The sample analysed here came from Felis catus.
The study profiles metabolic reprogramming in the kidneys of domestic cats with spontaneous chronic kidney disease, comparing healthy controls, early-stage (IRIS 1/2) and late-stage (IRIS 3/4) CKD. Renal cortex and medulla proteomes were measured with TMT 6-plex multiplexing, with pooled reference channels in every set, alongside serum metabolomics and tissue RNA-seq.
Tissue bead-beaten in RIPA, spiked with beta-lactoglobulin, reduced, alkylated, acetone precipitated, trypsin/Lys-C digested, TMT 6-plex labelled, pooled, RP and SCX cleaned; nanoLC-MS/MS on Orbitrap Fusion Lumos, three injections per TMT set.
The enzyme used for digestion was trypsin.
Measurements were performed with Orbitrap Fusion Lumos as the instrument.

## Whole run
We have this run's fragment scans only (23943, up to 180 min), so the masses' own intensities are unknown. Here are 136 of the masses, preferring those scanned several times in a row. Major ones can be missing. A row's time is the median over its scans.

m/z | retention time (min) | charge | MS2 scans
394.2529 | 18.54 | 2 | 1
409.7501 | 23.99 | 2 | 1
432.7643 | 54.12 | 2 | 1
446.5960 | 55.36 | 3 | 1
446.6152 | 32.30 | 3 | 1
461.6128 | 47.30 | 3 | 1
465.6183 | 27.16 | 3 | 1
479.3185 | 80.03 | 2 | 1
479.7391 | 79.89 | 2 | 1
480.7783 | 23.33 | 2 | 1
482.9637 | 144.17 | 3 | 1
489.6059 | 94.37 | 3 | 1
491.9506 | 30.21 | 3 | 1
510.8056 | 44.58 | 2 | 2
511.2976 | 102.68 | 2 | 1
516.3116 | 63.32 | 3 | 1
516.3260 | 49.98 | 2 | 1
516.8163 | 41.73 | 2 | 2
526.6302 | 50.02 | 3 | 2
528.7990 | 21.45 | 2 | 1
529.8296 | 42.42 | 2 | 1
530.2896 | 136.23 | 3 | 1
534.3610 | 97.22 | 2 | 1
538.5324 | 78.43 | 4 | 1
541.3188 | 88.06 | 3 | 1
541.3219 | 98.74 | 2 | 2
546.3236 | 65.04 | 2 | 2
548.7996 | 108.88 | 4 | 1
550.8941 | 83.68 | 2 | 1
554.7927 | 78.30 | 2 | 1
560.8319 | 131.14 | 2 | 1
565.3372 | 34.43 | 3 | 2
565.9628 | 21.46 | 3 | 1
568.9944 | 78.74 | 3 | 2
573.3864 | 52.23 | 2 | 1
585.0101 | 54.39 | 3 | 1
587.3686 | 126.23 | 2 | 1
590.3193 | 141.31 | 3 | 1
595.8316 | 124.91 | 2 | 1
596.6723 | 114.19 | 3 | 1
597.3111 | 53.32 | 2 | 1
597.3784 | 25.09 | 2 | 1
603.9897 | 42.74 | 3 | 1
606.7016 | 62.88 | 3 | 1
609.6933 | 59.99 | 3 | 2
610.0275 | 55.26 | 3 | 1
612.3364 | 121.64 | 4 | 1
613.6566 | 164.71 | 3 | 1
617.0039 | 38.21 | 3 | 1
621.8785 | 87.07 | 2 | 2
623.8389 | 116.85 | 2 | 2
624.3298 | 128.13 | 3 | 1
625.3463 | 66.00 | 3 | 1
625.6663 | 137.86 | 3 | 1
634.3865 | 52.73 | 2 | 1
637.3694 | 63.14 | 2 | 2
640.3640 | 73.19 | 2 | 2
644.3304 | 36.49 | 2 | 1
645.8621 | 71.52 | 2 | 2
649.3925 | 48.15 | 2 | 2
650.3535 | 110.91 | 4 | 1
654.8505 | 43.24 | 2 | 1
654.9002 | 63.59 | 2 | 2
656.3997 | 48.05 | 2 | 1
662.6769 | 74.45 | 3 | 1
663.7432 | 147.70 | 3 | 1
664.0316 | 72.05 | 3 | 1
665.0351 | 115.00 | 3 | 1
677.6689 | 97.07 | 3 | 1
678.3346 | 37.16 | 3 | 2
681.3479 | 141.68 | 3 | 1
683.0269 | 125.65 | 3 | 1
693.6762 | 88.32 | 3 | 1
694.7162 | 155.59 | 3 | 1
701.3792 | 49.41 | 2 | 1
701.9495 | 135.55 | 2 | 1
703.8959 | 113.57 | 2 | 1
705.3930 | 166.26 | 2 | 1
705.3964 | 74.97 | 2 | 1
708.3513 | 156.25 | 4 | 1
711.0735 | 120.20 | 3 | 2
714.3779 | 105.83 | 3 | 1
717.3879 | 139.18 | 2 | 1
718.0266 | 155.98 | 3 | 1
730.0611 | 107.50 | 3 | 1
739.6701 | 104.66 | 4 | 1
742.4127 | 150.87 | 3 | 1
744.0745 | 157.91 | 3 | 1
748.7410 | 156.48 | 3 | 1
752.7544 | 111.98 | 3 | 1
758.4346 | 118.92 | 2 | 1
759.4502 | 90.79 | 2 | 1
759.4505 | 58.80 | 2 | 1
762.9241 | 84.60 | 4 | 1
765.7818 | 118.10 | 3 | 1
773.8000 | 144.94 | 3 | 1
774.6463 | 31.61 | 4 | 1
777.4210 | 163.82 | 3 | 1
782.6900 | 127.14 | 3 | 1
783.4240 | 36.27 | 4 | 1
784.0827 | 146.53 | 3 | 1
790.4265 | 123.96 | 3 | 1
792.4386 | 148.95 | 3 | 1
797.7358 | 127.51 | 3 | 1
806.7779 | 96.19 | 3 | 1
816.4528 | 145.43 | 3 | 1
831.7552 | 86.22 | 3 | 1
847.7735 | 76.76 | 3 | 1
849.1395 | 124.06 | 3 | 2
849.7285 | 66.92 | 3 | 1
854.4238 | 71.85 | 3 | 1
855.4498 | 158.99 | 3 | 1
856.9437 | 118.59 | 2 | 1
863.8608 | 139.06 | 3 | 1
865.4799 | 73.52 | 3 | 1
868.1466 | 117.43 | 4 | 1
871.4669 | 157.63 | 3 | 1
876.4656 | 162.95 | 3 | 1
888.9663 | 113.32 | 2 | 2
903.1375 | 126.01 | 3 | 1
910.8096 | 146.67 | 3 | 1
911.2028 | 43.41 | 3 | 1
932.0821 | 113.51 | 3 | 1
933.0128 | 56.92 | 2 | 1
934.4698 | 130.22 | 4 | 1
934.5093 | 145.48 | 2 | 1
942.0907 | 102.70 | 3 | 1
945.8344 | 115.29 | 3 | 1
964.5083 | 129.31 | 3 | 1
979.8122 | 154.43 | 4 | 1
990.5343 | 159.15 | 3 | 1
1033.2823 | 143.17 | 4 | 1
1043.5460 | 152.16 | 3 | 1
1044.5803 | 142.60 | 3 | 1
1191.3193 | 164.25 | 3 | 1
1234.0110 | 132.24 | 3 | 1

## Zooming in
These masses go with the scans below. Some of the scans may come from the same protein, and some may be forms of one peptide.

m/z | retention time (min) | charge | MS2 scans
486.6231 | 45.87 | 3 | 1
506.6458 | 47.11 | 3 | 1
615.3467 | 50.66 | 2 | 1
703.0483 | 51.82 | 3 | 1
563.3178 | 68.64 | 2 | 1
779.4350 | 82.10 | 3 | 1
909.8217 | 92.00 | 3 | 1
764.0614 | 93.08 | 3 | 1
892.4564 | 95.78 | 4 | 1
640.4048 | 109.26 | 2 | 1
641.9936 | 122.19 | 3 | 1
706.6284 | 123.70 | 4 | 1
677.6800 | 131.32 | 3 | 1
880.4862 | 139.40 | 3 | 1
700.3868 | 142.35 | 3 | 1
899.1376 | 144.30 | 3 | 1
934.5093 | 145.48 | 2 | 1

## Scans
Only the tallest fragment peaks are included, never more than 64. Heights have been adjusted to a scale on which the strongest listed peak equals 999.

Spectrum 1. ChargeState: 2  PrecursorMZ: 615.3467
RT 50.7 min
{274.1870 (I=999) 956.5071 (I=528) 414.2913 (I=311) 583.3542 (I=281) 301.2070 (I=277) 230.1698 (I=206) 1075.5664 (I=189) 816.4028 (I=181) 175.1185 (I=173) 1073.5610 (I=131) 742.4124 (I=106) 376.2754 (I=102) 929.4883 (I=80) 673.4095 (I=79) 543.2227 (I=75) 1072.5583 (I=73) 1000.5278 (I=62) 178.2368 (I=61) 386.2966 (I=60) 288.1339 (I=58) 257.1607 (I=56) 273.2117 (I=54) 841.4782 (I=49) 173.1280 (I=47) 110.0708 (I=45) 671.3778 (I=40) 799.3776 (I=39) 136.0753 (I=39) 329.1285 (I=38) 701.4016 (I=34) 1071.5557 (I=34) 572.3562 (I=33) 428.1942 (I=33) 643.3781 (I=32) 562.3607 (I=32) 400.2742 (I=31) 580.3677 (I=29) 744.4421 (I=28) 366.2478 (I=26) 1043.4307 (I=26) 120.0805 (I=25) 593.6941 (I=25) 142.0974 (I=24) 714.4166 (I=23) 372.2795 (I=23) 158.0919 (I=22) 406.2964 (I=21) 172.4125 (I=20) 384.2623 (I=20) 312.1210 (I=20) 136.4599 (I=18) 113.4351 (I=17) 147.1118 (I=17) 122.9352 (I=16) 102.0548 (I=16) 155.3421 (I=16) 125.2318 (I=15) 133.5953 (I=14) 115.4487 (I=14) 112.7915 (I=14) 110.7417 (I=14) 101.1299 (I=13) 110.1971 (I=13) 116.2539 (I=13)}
Ion assignments: y1+ 175.12 | y2+ 274.19 | y7+ 816.40 | y8+ 929.49 | b1+ 301.21 | b2+ 414.29 | b4+ 671.38 | b5+ 742.41 | b6+ 841.48 | b7+ 956.51 | y1-NH3+ 158.09 | y2-NH3+ 257.16 | y7-NH3+ 799.38 | a1+ 273.21 | a2+ 386.30 | a4+ 643.38 | a5+ 714.42 | int(PC[Carbamidomethyl]A) 329.13 | int(PC[Carbamidomethyl]AV) 428.19 | int(PC[Carbamidomethyl]AVD) 543.22 | intact tag 230.17
Leading candidate: [TMT6plex]-ALPC[Carbamidomethyl]AVDVR
How sure: very strong, 99%
From: Hydroxysteroid dehydrogenase-like protein 2 (HSDL2, A0ABI7WY11)

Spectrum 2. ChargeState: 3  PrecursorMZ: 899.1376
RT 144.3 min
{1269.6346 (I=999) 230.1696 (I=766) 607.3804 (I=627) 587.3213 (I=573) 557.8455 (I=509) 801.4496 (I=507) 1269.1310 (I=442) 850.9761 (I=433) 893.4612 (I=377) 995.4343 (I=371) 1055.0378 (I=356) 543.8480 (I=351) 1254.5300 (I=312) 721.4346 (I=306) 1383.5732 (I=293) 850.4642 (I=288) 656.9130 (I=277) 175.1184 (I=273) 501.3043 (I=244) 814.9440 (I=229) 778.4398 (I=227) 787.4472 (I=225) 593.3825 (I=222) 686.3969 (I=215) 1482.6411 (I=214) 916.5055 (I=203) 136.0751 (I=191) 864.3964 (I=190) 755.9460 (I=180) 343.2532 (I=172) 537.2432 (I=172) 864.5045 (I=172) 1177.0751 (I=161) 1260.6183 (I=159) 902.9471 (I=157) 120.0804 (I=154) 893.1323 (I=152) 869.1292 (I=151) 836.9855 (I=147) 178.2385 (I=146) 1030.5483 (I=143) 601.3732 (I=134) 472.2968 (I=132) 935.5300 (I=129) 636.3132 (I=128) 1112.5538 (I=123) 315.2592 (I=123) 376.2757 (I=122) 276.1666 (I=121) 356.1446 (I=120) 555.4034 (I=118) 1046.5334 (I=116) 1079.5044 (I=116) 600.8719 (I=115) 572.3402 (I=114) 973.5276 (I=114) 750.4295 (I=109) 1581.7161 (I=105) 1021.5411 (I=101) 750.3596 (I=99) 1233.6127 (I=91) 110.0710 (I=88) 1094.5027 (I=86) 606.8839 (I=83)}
Ion assignments: y1+ 175.12 | y2+ 276.17 | y4+ 537.24 | y5+ 636.31 | y6+ 750.36 | y7+ 864.40 | y8+ 995.43 | y9+ 1094.50 | y10+ 1254.53 | y11+ 1383.57 | y12+ 1482.64 | y13+ 1581.72 | y16++ 1055.04 | y17++ 1112.55 | y18++ 1177.08 | b1+ 343.25 | b2+ 472.30 | b3+ 587.32 | b5++ 501.30 | b6++ 557.85 | b7++ 607.38 | b8++ 656.91 | b9++ 721.43 | b10++ 801.45 | b11++ 850.98 | b12++ 916.51 | b13++ 973.53 | b14++ 1030.55 | y16-NH3++ 1046.53 | b14-H2O++ 1021.54 | a1+ 315.26 | p-H2O+++ 893.13 | p-NH3+++ 893.46 | intact tag 230.17
Leading candidate: [TMT6plex]-LEDGK[TMT6plex]LVVEC[Carbamidomethyl]VMNNVTC[Carbamidomethyl]TR
How sure: very strong, 99%
From: Fatty acid binding protein 5 (A0ABI7W789)

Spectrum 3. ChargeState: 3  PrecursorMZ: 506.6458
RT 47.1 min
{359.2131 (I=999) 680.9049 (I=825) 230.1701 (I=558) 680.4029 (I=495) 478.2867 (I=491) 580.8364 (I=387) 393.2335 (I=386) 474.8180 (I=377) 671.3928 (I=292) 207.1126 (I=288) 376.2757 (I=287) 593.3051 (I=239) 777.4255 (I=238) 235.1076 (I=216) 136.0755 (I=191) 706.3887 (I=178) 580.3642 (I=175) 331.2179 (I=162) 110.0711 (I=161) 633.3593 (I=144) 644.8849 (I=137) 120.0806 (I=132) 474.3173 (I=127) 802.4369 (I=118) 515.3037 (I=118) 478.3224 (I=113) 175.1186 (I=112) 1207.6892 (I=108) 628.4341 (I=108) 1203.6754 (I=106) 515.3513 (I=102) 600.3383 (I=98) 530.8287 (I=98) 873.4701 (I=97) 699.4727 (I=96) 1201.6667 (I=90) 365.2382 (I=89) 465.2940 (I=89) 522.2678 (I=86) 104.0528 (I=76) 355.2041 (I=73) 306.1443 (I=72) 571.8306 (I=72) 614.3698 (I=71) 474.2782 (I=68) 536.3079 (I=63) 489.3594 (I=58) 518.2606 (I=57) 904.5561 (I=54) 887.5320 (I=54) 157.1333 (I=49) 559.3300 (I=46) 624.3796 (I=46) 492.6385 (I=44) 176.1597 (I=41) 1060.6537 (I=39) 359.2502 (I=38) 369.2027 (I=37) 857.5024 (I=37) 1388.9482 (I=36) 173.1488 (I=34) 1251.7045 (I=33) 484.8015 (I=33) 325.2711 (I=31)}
Ion assignments: y1+ 376.28 | y6+ 904.56 | y8+ 1060.65 | y8++ 530.83 | y9++ 580.36 | b1+ 359.21 | b3+ 515.30 | b4+ 614.37 | b5+ 671.39 | b6+ 802.44 | b7+ 873.47 | b9++ 571.83 | y1-NH3+ 359.25 | y2-NH3+ 515.35 | y3-NH3+ 628.43 | y4-NH3+ 699.47 | y6-NH3+ 887.53 | a1+ 331.22 | imm. M 104.05 | intact tag 230.17
Leading candidate: [TMT6plex]-EVGVGMALRK[TMT6plex]
How sure: very strong, 99%
From: Fatty acid binding protein 5 (A0ABI7W789)

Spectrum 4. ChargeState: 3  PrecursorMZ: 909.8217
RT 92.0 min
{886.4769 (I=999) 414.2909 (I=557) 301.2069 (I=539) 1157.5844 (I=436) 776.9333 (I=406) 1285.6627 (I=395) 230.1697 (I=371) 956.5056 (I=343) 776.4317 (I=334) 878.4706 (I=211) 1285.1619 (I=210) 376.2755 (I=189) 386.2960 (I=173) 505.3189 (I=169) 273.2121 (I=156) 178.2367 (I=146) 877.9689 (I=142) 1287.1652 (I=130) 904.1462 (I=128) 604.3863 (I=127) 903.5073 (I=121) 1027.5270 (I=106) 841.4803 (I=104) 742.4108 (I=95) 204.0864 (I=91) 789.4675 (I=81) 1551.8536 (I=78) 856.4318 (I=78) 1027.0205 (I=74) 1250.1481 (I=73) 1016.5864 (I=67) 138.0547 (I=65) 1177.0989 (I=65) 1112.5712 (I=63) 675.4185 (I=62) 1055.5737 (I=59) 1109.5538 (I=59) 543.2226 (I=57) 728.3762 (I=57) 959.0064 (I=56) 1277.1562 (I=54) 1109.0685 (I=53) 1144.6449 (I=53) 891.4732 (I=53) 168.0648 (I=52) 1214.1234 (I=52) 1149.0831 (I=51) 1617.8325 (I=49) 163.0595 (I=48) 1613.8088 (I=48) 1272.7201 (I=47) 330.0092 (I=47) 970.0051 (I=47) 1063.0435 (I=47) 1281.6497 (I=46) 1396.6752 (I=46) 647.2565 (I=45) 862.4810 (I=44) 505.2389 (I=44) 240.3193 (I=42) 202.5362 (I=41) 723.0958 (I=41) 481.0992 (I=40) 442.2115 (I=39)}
Compared with scan 1, this peptide measures about 1497.76 Da heavier. The peaks in common include that scan's b1+, b2+, b5+, b6+ and b7+.
Ion assignments: y1+ 376.28 | y2+ 505.32 | y3+ 604.39 | y4+ 675.42 | y5+ 789.47 | y6+ 903.51 | y7+ 1016.59 | y8+ 1144.64 | y9+ 1272.72 | y13++ 886.48 | y17++ 1109.07 | y18++ 1157.58 | y19++ 1214.12 | b1+ 301.21 | b2+ 414.29 | b5+ 742.41 | b6+ 841.48 | b7+ 956.51 | b8+ 1055.57 | b11++ 728.38 | b13++ 856.43 | b15++ 970.01 | b16++ 1027.02 | y13-NH3++ 877.97 | y18-NH3++ 1149.08 | a1+ 273.21 | a2+ 386.30 | p-NH3+++ 904.15 | int(LPC[Carbamidomethyl]A) 442.21 | int(PC[Carbamidomethyl]AVD) 543.22 | intact tag 230.17 | y13-NH3++ M+1 878.47 | b16++ M+1 1027.53
Leading candidate: [TMT6plex]-ALPC[Carbamidomethyl]AVDVRDEQQINNAVEK[TMT6plex]
How sure: very strong, 99%
From: Hydroxysteroid dehydrogenase-like protein 2 (HSDL2, A0ABI7WY11)

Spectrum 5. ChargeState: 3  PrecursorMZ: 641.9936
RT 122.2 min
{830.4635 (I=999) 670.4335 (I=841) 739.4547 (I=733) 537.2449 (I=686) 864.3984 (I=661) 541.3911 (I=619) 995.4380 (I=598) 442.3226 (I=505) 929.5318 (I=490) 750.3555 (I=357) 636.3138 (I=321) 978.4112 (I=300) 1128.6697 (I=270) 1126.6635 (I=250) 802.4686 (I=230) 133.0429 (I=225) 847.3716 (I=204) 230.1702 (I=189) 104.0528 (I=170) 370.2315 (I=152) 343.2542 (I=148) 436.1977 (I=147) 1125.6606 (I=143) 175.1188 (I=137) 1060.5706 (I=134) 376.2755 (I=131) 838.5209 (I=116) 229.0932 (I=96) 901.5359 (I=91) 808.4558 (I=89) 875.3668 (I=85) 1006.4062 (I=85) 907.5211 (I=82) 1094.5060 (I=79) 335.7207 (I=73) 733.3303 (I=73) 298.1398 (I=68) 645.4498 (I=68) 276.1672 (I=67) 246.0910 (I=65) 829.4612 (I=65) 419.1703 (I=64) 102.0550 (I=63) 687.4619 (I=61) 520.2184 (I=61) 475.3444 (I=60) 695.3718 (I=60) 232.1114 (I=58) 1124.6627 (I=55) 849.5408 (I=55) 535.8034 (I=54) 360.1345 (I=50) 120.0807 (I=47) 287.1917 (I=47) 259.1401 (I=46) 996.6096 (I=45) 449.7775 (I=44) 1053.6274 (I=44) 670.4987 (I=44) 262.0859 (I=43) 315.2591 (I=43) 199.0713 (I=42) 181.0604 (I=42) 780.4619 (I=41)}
Compared with scan 2, the neutral mass is about 771.43 Da lighter. The peaks in common include that scan's y1+, y2+, y4+, y5+, y6+, y7+, y8+ and y9+.
Ion assignments: y1+ 175.12 | y2+ 276.17 | y3+ 436.20 | y4+ 537.24 | y5+ 636.31 | y6+ 750.36 | y7+ 864.40 | y8+ 995.44 | y9+ 1094.51 | b1+ 343.25 | b2+ 442.32 | b3+ 541.39 | b4+ 670.43 | b5+ 830.46 | b6+ 929.53 | b7+ 1060.57 | y2-NH3+ 259.14 | y3-NH3+ 419.17 | y4-NH3+ 520.22 | y6-NH3+ 733.33 | y7-NH3+ 847.37 | y8-NH3+ 978.41 | a1+ 315.26 | a5+ 802.47 | a6+ 901.54 | int(NN) 229.09 | int(MN) 246.09 | int(TC[Carbamidomethyl]) 262.09 | int(MNN) 360.13 | imm. E 102.06 | imm. M 104.05 | imm. C(cam) 133.04 | intact tag 230.17
Leading candidate: [TMT6plex]-LVVEC[Carbamidomethyl]VMNNVTC[Carbamidomethyl]TR
How sure: very strong, 99%
From: Fatty acid binding protein 5 (A0ABI7W789)

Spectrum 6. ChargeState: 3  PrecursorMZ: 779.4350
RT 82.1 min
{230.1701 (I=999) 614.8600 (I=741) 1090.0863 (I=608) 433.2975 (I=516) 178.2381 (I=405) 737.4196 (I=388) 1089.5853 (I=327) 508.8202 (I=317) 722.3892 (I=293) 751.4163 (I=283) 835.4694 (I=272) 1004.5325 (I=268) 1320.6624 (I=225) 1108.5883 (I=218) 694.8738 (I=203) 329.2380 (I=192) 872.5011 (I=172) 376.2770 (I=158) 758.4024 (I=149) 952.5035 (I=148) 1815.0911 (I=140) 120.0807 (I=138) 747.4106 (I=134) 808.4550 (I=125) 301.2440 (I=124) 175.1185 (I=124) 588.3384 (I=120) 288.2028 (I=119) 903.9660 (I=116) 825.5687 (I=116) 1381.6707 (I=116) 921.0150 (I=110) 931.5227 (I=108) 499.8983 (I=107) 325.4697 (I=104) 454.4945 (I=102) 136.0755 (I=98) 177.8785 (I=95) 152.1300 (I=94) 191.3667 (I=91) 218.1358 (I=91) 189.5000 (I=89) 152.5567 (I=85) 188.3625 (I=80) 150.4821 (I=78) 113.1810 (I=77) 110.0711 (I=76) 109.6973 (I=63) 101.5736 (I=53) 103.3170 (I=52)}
Ion assignments: y1+ 376.28 | y2+ 433.30 | y5+ 722.39 | y6+ 835.47 | y8+ 1108.59 | y10+ 1320.66 | y15++ 1004.53 | b1+ 329.24 | b4+ 588.34 | b6++ 508.82 | b8++ 614.86 | b9++ 694.87 | b10++ 751.42 | b14++ 952.50 | y7-NH3+ 931.52 | a1+ 301.24 | intact tag 230.17
Leading candidate: [TMT6plex]-VGAMAK[TMT6plex]PDC[Carbamidomethyl]IISSDGK[TMT6plex]
How sure: very strong, 99%
From: Fatty acid binding protein 5 (A0ABI7W789)

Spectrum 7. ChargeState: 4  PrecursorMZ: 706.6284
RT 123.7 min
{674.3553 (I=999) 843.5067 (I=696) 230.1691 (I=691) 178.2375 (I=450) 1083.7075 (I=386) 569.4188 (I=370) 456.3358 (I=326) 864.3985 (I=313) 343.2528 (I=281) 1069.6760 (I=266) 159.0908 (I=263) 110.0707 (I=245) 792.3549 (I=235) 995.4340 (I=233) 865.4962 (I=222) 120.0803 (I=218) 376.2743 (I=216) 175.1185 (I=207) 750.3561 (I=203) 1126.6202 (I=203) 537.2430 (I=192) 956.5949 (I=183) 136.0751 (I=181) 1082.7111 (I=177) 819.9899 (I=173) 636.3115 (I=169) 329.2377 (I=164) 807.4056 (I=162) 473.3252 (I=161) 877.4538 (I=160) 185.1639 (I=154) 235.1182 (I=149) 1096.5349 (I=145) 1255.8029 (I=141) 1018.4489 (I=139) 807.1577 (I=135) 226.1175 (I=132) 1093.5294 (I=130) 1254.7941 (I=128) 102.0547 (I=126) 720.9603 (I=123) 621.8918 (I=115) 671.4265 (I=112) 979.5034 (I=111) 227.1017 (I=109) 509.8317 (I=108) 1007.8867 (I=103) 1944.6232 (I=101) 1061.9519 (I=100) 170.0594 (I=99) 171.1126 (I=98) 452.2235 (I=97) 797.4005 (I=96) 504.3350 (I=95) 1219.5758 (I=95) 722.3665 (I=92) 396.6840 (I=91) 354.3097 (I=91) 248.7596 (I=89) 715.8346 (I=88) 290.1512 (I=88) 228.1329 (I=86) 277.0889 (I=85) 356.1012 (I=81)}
Relative to scan 2, this peptide measures about 128.09 Da heavier. Shared peaks include scan 2's y1+, y4+, y5+, y6+, y7+ and y8+. Moved by the same mass, divided by the ion's charge: scan 2's b6++ to 621.89 (b7++ here), b7++ to 671.43 (b8++ here), b8++ to 720.96 (b9++ here), b10++ to 865.50 (b11++ here).
Ion assignments: y1+ 175.12 | y4+ 537.24 | y5+ 636.31 | y6+ 750.36 | y7+ 864.40 | y8+ 995.43 | b7++ 621.89 | b8++ 671.43 | b9++ 720.96 | b11++ 865.50 | imm. E 102.05 | intact tag 230.17
Leading candidate: [TMT6plex]-KLEDGK[TMT6plex]LVVEC[Carbamidomethyl]VMNNVTC[Carbamidomethyl]TR
How sure: weak, 60%
Other candidates: K[TMT6plex]LEDGK[TMT6plex]LVVEC[Carbamidomethyl]VMNNVTC[Carbamidomethyl]TR (weak, 40%)
Positional isomers that this scan does not fully resolve.
From: Fatty acid binding protein 5 (A0ABI7W789)

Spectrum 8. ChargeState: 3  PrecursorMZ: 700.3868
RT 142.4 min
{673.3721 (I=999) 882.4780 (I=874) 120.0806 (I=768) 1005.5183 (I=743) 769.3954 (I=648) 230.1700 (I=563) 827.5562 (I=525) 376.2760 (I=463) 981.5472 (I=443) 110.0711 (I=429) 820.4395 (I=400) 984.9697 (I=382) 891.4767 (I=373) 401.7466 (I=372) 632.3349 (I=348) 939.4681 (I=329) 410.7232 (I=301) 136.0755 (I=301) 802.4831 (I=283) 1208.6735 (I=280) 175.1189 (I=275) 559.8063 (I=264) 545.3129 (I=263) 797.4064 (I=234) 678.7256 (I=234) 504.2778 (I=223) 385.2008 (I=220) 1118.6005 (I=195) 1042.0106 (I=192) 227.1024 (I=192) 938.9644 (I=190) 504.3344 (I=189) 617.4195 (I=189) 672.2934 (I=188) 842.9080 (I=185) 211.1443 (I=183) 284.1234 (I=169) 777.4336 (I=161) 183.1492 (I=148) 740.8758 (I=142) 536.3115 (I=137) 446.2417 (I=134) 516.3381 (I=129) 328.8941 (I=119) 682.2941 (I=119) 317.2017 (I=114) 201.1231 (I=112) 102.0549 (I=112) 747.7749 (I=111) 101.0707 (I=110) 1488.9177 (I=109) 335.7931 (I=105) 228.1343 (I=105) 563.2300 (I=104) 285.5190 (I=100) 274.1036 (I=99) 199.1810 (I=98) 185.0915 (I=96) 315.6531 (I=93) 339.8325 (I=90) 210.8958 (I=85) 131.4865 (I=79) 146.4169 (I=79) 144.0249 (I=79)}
Ion assignments: y1+ 175.12 | y4+ 504.28 | y5+ 632.33 | y6+ 769.40 | y6++ 385.20 | y7+ 882.48 | y8+ 981.55 | y10+ 1208.67 | b1+ 317.20 | b3+ 545.31 | b4+ 673.37 | b5+ 820.44 | b6+ 891.48 | b7+ 1005.52 | b8+ 1118.60 | int(TV) 201.12 | int(NL) 228.13 | int(FANL) 446.24 | imm. Q 101.07 | imm. E 102.05 | imm. H 110.07 | imm. F 120.08 | intact tag 230.17
Leading candidate: [TMT6plex]-SIDQFANLVLHQTVER
How sure: very strong, 99%
From: U6 snRNA-associated Sm-like protein LSm1 (LSM1, A0ABI7YG74)

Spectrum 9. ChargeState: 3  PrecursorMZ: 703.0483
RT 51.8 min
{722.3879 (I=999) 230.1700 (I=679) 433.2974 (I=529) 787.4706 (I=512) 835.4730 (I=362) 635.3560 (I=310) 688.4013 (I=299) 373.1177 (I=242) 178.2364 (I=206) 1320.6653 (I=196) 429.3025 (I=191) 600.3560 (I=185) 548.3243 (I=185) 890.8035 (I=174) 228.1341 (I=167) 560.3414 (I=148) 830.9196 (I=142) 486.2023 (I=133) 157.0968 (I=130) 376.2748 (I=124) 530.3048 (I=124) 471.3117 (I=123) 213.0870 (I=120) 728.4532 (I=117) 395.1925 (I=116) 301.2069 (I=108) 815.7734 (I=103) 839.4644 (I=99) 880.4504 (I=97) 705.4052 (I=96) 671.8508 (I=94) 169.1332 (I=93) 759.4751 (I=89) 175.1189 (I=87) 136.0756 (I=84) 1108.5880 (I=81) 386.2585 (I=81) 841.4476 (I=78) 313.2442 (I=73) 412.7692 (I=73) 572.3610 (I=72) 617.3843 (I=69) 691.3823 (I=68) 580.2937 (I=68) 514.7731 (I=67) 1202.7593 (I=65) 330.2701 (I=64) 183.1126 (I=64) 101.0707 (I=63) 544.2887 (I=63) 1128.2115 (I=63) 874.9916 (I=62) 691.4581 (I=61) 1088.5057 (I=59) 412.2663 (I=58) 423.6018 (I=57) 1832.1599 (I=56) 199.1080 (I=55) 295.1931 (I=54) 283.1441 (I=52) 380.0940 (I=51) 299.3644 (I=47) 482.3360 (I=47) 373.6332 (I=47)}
Relative to scan 6, the neutral mass is about 229.16 Da lighter. Recurring here: scan 6's y1+, y2+, y5+, y6+, y8+ and y10+. Shifted by that mass, divided by the ion's charge: scan 6's b9++ to 580.29.
Ion assignments: y1+ 376.27 | y2+ 433.30 | y3+ 548.32 | y4+ 635.36 | y5+ 722.39 | y6+ 835.47 | y8+ 1108.59 | y10+ 1320.67 | y11++ 839.46 | y12++ 874.99 | b2+ 157.10 | b3+ 228.13 | b6+ 787.47 | b9++ 580.29 | a6+ 759.48 | int(PD) 213.09 | int(PDC[Carbamidomethyl]) 373.12 | int(AK[TMT6plex]) 429.30 | int(PDC[Carbamidomethyl]I) 486.20 | int(MAK[TMT6plex]) 560.34 | intact tag 230.17
Leading candidate: VGAMAK[TMT6plex]PDC[Carbamidomethyl]IISSDGK[TMT6plex]
How sure: very strong, 99%
From: Fatty acid binding protein 5 (A0ABI7W789)

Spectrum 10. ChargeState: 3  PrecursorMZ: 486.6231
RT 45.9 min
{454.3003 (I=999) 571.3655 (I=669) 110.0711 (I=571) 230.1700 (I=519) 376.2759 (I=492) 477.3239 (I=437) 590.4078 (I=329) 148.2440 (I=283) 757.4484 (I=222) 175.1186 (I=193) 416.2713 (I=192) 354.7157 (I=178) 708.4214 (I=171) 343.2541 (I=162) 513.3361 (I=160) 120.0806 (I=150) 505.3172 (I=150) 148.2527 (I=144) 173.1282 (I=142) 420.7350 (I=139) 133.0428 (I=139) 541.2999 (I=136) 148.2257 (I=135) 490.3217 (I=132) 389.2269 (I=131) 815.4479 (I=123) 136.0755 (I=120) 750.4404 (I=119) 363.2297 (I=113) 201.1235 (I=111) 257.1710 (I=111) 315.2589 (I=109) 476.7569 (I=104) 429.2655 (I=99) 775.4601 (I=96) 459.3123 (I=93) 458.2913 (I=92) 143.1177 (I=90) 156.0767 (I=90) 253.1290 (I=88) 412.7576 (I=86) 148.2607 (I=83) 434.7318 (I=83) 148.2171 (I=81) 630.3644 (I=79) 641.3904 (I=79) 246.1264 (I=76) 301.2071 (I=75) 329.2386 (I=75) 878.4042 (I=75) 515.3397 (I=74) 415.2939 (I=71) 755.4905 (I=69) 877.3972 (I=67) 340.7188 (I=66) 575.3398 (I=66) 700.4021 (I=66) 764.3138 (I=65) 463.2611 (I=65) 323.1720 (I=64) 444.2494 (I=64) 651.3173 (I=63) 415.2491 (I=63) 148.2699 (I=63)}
Ion assignments: y1+ 376.28 | y2+ 477.32 | y3+ 590.41 | y4+ 750.44 | y5++ 444.25 | b1+ 343.25 | b3+ 571.37 | b4+ 708.42 | b4++ 354.72 | b5++ 434.73 | y2-H2O+ 459.31 | a1+ 315.26 | imm. H 110.07 | imm. C(cam) 133.04 | intact tag 230.17
Leading candidate: [TMT6plex]-ILDHC[Carbamidomethyl]LTK[TMT6plex]
How sure: very strong, 99%
From: TRUD domain-containing protein (PUS7, A0ABI7XI34)

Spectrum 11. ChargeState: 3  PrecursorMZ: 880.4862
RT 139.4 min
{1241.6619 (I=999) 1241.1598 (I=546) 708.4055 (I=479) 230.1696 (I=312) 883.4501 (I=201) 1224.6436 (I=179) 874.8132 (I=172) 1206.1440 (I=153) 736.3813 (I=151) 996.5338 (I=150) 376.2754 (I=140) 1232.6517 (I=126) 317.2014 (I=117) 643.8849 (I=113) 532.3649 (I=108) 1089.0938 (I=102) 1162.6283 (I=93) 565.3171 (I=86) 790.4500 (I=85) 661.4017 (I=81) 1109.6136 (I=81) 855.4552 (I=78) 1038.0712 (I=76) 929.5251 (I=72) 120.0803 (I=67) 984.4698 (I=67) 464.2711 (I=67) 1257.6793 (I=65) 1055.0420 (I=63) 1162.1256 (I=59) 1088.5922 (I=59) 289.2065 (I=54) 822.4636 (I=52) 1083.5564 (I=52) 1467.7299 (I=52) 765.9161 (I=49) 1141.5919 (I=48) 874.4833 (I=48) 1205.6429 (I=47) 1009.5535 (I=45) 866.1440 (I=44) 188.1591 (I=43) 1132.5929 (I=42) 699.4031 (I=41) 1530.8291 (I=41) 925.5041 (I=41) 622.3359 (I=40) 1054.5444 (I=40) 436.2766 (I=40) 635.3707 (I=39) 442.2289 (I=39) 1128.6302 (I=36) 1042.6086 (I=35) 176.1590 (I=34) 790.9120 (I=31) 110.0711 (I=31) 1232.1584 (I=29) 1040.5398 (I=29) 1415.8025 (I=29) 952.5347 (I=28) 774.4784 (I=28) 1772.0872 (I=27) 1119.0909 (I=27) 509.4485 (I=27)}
Ion assignments: y1+ 376.28 | y3+ 532.36 | y4+ 661.40 | y5+ 790.45 | y9++ 643.88 | y10+ 1415.80 | y10++ 708.41 | y11+ 1530.83 | y11++ 765.92 | y12++ 822.46 | y14++ 952.53 | y15++ 1009.55 | y16++ 1038.07 | y17++ 1088.59 | y18++ 1162.13 | b1+ 317.20 | b2+ 464.27 | b3+ 565.32 | b4+ 622.34 | b5+ 736.38 | b6+ 883.45 | b7+ 996.53 | b8+ 1109.61 | b9+ 1224.64 | b11+ 1467.73 | b14++ 925.50 | b16++ 1054.54 | b18++ 1132.59 | y6-NH3+ 929.53 | y7-NH3+ 1042.61 | y9-NH3++ 635.37 | y10-H2O++ 699.40 | a1+ 289.21 | a2+ 436.28 | a6+ 855.46 | p-H2O+++ 874.48 | p-NH3+++ 874.81 | imm. F 120.08 | intact tag 230.17 | b16++ M+1 1055.04 | y17++ M+1 1089.09 | y18++ M+1 1162.63
Leading candidate: [TMT6plex]-SFTGNFIIDENILREEGVK[TMT6plex]
How sure: very strong, 99%
From: Hydroxysteroid dehydrogenase-like protein 2 (HSDL2, A0ABI7WY11)

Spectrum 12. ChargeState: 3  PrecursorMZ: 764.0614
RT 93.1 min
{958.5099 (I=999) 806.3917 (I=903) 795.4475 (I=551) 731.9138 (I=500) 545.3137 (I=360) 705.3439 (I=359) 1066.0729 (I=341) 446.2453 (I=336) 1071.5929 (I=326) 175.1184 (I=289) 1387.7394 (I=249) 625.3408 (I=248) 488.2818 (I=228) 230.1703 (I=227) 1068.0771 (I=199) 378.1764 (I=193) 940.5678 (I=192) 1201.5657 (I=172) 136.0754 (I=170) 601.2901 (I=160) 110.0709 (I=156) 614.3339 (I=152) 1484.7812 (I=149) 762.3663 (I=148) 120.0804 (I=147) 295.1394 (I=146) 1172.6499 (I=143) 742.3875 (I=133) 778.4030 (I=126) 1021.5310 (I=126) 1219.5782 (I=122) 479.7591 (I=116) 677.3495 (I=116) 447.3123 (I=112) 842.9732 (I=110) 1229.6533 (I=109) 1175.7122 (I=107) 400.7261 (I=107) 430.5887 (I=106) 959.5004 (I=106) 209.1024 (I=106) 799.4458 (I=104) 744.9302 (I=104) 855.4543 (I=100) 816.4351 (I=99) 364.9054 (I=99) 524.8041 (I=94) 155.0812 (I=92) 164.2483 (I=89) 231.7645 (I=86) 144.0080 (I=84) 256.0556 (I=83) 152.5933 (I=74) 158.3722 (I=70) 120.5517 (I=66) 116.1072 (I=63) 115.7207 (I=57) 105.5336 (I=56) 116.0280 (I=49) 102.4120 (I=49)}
Ion assignments: y1+ 175.12 | y4+ 488.28 | y5+ 625.34 | y7+ 795.45 | y8+ 958.51 | y8++ 479.76 | y9+ 1071.59 | y10+ 1172.65 | y13+ 1387.74 | y14+ 1484.78 | b2+ 446.25 | b3+ 545.31 | b4+ 705.34 | b5+ 806.39 | b10+ 1219.58 | b10-H2O+ 1201.57 | a4+ 677.35 | int(PG) 155.08 | int(HA) 209.10 | imm. H 110.07 | imm. Y 136.08 | intact tag 230.17
Leading candidate: [TMT6plex]-TDVC[Carbamidomethyl]TPGGTTIYGLHALER
How sure: very strong, 99%
From: Pyrroline-5-carboxylate reductase (PYCR3, A0ABI7VU80)

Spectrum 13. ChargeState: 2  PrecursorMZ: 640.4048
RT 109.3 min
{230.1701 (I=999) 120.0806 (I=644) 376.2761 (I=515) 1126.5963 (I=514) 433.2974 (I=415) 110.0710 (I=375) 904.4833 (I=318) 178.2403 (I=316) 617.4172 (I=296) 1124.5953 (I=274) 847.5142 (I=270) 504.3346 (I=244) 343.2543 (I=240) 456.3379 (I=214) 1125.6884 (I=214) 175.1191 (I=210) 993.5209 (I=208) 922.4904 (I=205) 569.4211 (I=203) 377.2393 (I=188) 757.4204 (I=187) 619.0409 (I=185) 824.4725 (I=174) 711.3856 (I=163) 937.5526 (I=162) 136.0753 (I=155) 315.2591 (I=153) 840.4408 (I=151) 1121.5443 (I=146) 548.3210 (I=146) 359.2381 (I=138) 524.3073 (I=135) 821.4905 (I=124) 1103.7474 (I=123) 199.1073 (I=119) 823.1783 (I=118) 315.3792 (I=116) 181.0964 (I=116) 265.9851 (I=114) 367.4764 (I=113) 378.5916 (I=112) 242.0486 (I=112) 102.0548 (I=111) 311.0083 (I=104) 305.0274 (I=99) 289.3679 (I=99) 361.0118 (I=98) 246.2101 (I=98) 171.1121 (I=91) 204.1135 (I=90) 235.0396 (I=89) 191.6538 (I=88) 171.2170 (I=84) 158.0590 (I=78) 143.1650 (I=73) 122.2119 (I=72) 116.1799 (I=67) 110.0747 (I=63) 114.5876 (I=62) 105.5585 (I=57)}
Ion assignments: y1+ 376.28 | y2+ 433.30 | y3+ 548.32 | y4+ 711.39 | y5+ 824.47 | y6+ 937.55 | b1+ 343.25 | b2+ 456.34 | b3+ 569.42 | b5+ 847.51 | a1+ 315.26 | imm. Y 136.08 | intact tag 230.17
Leading candidate: [TMT6plex]-LLLYDGK[TMT6plex]
How sure: very strong, 99%
From: LPS responsive beige-like anchor protein (LRBA, A0ABI7YHW0)
Apparently also in the isolation window: [TMT6plex]-FFPATEALR, charge 2, m/z 640.86; its peaks: y1+ 175.12 | y3+ 359.24 | b2+ 524.31 | y7+ 757.42 | y8+ 904.48 | b6+ 922.49 | b7+ 993.52

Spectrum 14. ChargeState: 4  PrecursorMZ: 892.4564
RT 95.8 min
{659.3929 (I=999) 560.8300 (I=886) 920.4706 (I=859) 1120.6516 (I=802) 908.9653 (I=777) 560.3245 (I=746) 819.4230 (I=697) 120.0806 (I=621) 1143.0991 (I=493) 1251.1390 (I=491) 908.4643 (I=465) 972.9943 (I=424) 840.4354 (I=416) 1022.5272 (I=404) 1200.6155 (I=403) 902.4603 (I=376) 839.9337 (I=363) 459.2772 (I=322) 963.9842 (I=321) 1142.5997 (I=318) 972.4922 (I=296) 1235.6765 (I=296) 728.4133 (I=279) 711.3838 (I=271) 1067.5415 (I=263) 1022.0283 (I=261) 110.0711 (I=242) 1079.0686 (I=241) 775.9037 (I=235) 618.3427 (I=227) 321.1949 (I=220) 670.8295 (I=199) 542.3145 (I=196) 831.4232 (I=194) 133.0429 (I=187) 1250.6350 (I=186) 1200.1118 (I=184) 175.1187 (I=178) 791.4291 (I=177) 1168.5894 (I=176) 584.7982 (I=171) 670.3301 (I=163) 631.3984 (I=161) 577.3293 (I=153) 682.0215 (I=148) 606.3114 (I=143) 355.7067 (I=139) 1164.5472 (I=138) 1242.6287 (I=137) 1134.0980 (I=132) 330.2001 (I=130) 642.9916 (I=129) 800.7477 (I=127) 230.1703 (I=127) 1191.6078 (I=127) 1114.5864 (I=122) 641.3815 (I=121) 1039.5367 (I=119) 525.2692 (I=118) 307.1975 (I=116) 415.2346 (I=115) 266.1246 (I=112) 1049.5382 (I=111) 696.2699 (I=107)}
Ion assignments: y1+ 175.12 | y5+ 577.33 | y8+ 1120.65 | y8++ 560.83 | y9+ 1235.68 | y9++ 618.34 | y10++ 711.38 | y11++ 775.90 | y12++ 839.93 | y13++ 908.46 | y14++ 972.49 | y15++ 1022.03 | y18++ 1142.60 | y19++ 1200.11 | y20++ 1250.64 | b2+ 459.28 | b3+ 560.32 | b4+ 659.39 | b5+ 819.42 | b6+ 920.47 | b7+ 1067.54 | b8+ 1168.59 | y12-NH3++ 831.42 | y14-NH3++ 963.98 | y19-NH3++ 1191.61 | b3-H2O+ 542.31 | b4-H2O+ 641.38 | b6-H2O+ 902.46 | b7-H2O+ 1049.54 | a4+ 631.40 | a5+ 791.43 | int(QH) 266.12 | imm. H 110.07 | imm. F 120.08 | imm. C(cam) 133.04 | intact tag 230.17 | y12++ M+1 840.44 | y13++ M+1 908.97 | y14++ M+1 972.99 | y15++ M+1 1022.53 | y18++ M+1 1143.10 | y19++ M+1 1200.62 | y20++ M+1 1251.14
Leading candidate: [TMT6plex]-TQTVC[Carbamidomethyl]TFTN[Deamidated]GALVQHQEWDGK[TMT6plex]ESTITR
How sure: moderate, 75%
Other candidates: [TMT6plex]-TQTVC[Carbamidomethyl]TFTNGALVQ[Deamidated]HQEWDGK[TMT6plex]ESTITR (very weak, 10%); [TMT6plex]-TQTVC[Carbamidomethyl]TFTNGALVQHQEWDGK[TMT6plex]ESTITR with an M+1 precursor (very weak, 10%)
From: Fatty acid binding protein 5 (A0ABI7W789)

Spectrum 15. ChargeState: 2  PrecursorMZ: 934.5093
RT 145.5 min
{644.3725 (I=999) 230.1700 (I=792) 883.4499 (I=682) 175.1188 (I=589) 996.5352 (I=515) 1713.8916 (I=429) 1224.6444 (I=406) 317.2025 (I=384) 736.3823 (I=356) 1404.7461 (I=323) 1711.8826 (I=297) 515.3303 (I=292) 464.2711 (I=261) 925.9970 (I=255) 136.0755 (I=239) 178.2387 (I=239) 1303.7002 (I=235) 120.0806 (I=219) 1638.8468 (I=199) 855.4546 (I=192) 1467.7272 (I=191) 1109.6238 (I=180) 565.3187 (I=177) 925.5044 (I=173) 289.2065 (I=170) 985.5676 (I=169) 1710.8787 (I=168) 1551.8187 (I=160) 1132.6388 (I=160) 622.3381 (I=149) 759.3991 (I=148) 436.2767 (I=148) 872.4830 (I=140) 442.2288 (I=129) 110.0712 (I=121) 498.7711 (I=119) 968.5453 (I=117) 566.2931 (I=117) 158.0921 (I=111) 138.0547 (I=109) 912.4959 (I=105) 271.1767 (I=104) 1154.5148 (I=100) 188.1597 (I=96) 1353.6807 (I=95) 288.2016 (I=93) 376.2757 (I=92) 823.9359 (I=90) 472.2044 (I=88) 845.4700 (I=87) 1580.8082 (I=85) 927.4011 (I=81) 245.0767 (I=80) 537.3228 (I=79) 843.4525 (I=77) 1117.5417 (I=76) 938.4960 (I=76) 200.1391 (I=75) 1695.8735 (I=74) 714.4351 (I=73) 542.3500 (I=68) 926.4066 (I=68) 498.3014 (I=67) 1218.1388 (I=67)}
Against scan 11, the neutral mass is about 771.43 Da lighter. Shared peaks include scan 11's b3+, b4+, b5+, b6+, b7+, b8+, b9+ and b11+. Moved by the same mass: scan 11's y10+ to 644.37 (y5+ here), y11+ to 759.40 (y6+ here).
Ion assignments: y1+ 175.12 | y2+ 288.20 | y4+ 515.33 | y5+ 644.37 | y6+ 759.40 | y7+ 872.48 | y8+ 985.57 | y9+ 1132.64 | y11+ 1303.70 | y12+ 1404.75 | y13+ 1551.82 | b1+ 317.20 | b2+ 464.27 | b3+ 565.32 | b4+ 622.34 | b5+ 736.38 | b6+ 883.45 | b7+ 996.54 | b8+ 1109.62 | b9+ 1224.64 | b10+ 1353.68 | b11+ 1467.73 | b12+ 1580.81 | y1-NH3+ 158.09 | y2-NH3+ 271.18 | y4-NH3+ 498.30 | y7-NH3+ 855.45 | y8-NH3+ 968.55 | a1+ 289.21 | a2+ 436.28 | a3+ 537.32 | p-H2O++ 925.50 | p-NH3++ 926.00 | int(DE) 245.08 | int(IDEN) 472.20 | imm. F 120.08 | intact tag 230.17
Leading candidate: [TMT6plex]-SFTGNFIIDENILR
How sure: very strong, 99%
From: Hydroxysteroid dehydrogenase-like protein 2 (HSDL2, A0ABI7WY11)

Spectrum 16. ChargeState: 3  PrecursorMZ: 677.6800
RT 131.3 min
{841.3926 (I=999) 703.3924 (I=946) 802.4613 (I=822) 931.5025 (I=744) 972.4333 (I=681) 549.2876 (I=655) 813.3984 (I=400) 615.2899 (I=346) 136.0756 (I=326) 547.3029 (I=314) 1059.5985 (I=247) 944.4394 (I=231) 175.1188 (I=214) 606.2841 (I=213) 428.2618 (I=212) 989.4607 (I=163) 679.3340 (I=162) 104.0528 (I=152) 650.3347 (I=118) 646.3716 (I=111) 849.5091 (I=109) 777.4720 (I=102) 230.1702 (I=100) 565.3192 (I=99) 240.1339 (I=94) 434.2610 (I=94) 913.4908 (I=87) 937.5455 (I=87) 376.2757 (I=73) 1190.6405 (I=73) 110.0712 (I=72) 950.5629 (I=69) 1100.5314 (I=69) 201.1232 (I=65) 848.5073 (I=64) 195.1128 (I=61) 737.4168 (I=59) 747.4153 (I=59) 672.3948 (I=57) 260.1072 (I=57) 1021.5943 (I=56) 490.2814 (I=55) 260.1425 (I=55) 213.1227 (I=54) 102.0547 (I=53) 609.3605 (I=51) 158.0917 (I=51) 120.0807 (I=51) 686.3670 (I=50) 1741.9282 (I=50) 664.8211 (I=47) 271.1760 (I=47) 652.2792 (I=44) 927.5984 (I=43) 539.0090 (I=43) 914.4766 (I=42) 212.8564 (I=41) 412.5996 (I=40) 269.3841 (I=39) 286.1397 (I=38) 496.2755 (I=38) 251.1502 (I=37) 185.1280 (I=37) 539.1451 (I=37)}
Ion assignments: y1+ 175.12 | y4+ 490.28 | y5+ 547.30 | y6+ 646.37 | y7+ 703.39 | y8+ 802.46 | y9+ 931.50 | b7+ 1100.53 | b8++ 615.29 | b9++ 664.82 | y1-NH3+ 158.09 | y2-NH3+ 271.18 | y7-NH3+ 686.37 | y9-H2O+ 913.49 | y9-NH3+ 914.48 | b8-H2O++ 606.28 | int(AL) 185.13 | int(GMA) 260.11 | int(EVG) 286.14 | imm. E 102.05 | imm. M 104.05 | imm. F 120.08 | imm. Y 136.08 | intact tag 230.17
Leading candidate: GFDEYMK[TMT6plex]EVGVGMALR
How sure: strong, 90%
From: Fatty acid binding protein 5 (A0ABI7W789)

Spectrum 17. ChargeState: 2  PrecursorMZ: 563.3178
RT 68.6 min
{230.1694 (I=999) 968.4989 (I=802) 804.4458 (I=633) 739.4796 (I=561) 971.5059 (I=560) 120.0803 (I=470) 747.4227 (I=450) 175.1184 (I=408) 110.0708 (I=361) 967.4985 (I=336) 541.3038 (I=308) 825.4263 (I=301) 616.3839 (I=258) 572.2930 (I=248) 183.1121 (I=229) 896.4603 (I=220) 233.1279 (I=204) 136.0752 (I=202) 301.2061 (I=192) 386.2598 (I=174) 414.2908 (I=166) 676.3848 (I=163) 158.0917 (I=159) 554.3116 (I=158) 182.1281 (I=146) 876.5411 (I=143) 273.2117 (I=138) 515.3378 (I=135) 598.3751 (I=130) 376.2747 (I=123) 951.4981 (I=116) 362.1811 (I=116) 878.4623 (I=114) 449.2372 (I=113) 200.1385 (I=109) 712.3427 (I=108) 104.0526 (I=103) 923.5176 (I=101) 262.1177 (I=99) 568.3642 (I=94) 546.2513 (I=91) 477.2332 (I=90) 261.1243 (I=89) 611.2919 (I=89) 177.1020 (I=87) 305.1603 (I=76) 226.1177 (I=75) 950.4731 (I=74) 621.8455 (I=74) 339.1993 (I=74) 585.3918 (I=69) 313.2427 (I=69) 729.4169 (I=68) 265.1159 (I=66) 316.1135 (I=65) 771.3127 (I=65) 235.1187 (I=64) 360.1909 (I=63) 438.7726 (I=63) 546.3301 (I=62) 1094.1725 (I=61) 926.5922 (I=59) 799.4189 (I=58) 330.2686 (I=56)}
Ion assignments: y1+ 175.12 | y5+ 611.29 | y6+ 712.34 | y7+ 825.43 | b1+ 301.21 | b2+ 414.29 | b3+ 515.34 | b4+ 616.38 | b5+ 747.42 | b6+ 804.45 | y1-NH3+ 158.09 | y2-NH3+ 305.16 | y3-NH3+ 362.18 | b4-H2O+ 598.38 | b5-H2O+ 729.42 | a1+ 273.21 | p-H2O++ 554.31 | imm. M 104.05 | imm. F 120.08 | intact tag 230.17
Leading candidate: [TMT6plex]-ALTTMGFR
How sure: very strong, 99%
From: EF-hand domain-containing protein (SRI, A0ABI7WBZ3)

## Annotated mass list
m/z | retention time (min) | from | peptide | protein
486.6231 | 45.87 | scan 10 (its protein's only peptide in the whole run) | [TMT6plex]-ILDHC[Carbamidomethyl]LTK[TMT6plex] | PUS7 (rests on one peptide)
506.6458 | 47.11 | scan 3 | [TMT6plex]-EVGVGMALRK[TMT6plex] | Fatty acid binding protein 5 (A0ABI7W789)
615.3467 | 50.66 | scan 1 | [TMT6plex]-ALPC[Carbamidomethyl]AVDVR | HSDL2
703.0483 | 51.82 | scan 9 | VGAMAK[TMT6plex]PDC[Carbamidomethyl]IISSDGK[TMT6plex] | Fatty acid binding protein 5 (A0ABI7W789)
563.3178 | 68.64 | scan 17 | [TMT6plex]-ALTTMGFR | SRI
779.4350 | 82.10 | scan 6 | [TMT6plex]-VGAMAK[TMT6plex]PDC[Carbamidomethyl]IISSDGK[TMT6plex] | Fatty acid binding protein 5 (A0ABI7W789)
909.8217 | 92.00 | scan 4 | [TMT6plex]-ALPC[Carbamidomethyl]AVDVRDEQQINNAVEK[TMT6plex] | HSDL2
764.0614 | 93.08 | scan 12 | [TMT6plex]-TDVC[Carbamidomethyl]TPGGTTIYGLHALER | PYCR3
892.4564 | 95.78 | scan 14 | [TMT6plex]-TQTVC[Carbamidomethyl]TFTN[Deamidated]GALVQHQEWDGK[TMT6plex]ESTITR (modification uncertain) | Fatty acid binding protein 5 (A0ABI7W789)
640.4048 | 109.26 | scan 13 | [TMT6plex]-LLLYDGK[TMT6plex] | LRBA
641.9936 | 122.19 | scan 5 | [TMT6plex]-LVVEC[Carbamidomethyl]VMNNVTC[Carbamidomethyl]TR | Fatty acid binding protein 5 (A0ABI7W789)
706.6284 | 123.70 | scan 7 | [TMT6plex]-KLEDGK[TMT6plex]LVVEC[Carbamidomethyl]VMNNVTC[Carbamidomethyl]TR (site uncertain) | Fatty acid binding protein 5 (A0ABI7W789)
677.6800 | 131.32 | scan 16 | GFDEYMK[TMT6plex]EVGVGMALR | Fatty acid binding protein 5 (A0ABI7W789)
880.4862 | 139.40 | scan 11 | [TMT6plex]-SFTGNFIIDENILREEGVK[TMT6plex] | HSDL2
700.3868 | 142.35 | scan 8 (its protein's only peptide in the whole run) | [TMT6plex]-SIDQFANLVLHQTVER | LSM1 (rests on one peptide)
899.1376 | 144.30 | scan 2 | [TMT6plex]-LEDGK[TMT6plex]LVVEC[Carbamidomethyl]VMNNVTC[Carbamidomethyl]TR | Fatty acid binding protein 5 (A0ABI7W789)
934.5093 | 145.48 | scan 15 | [TMT6plex]-SFTGNFIIDENILR | HSDL2

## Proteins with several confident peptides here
- Scans 1, 4, 11 and 15: 4 peptides of Hydroxysteroid dehydrogenase-like protein 2 (HSDL2, A0ABI7WY11). These scans cover residues 68-87 and 237-255 of its 418 residues.
- Scans 2, 3, 5, 6, 7, 9, 14 and 16: 7 peptides of Fatty acid binding protein 5 (A0ABI7W789). These scans cover residues 213-245 and 278-324 of its 330 residues.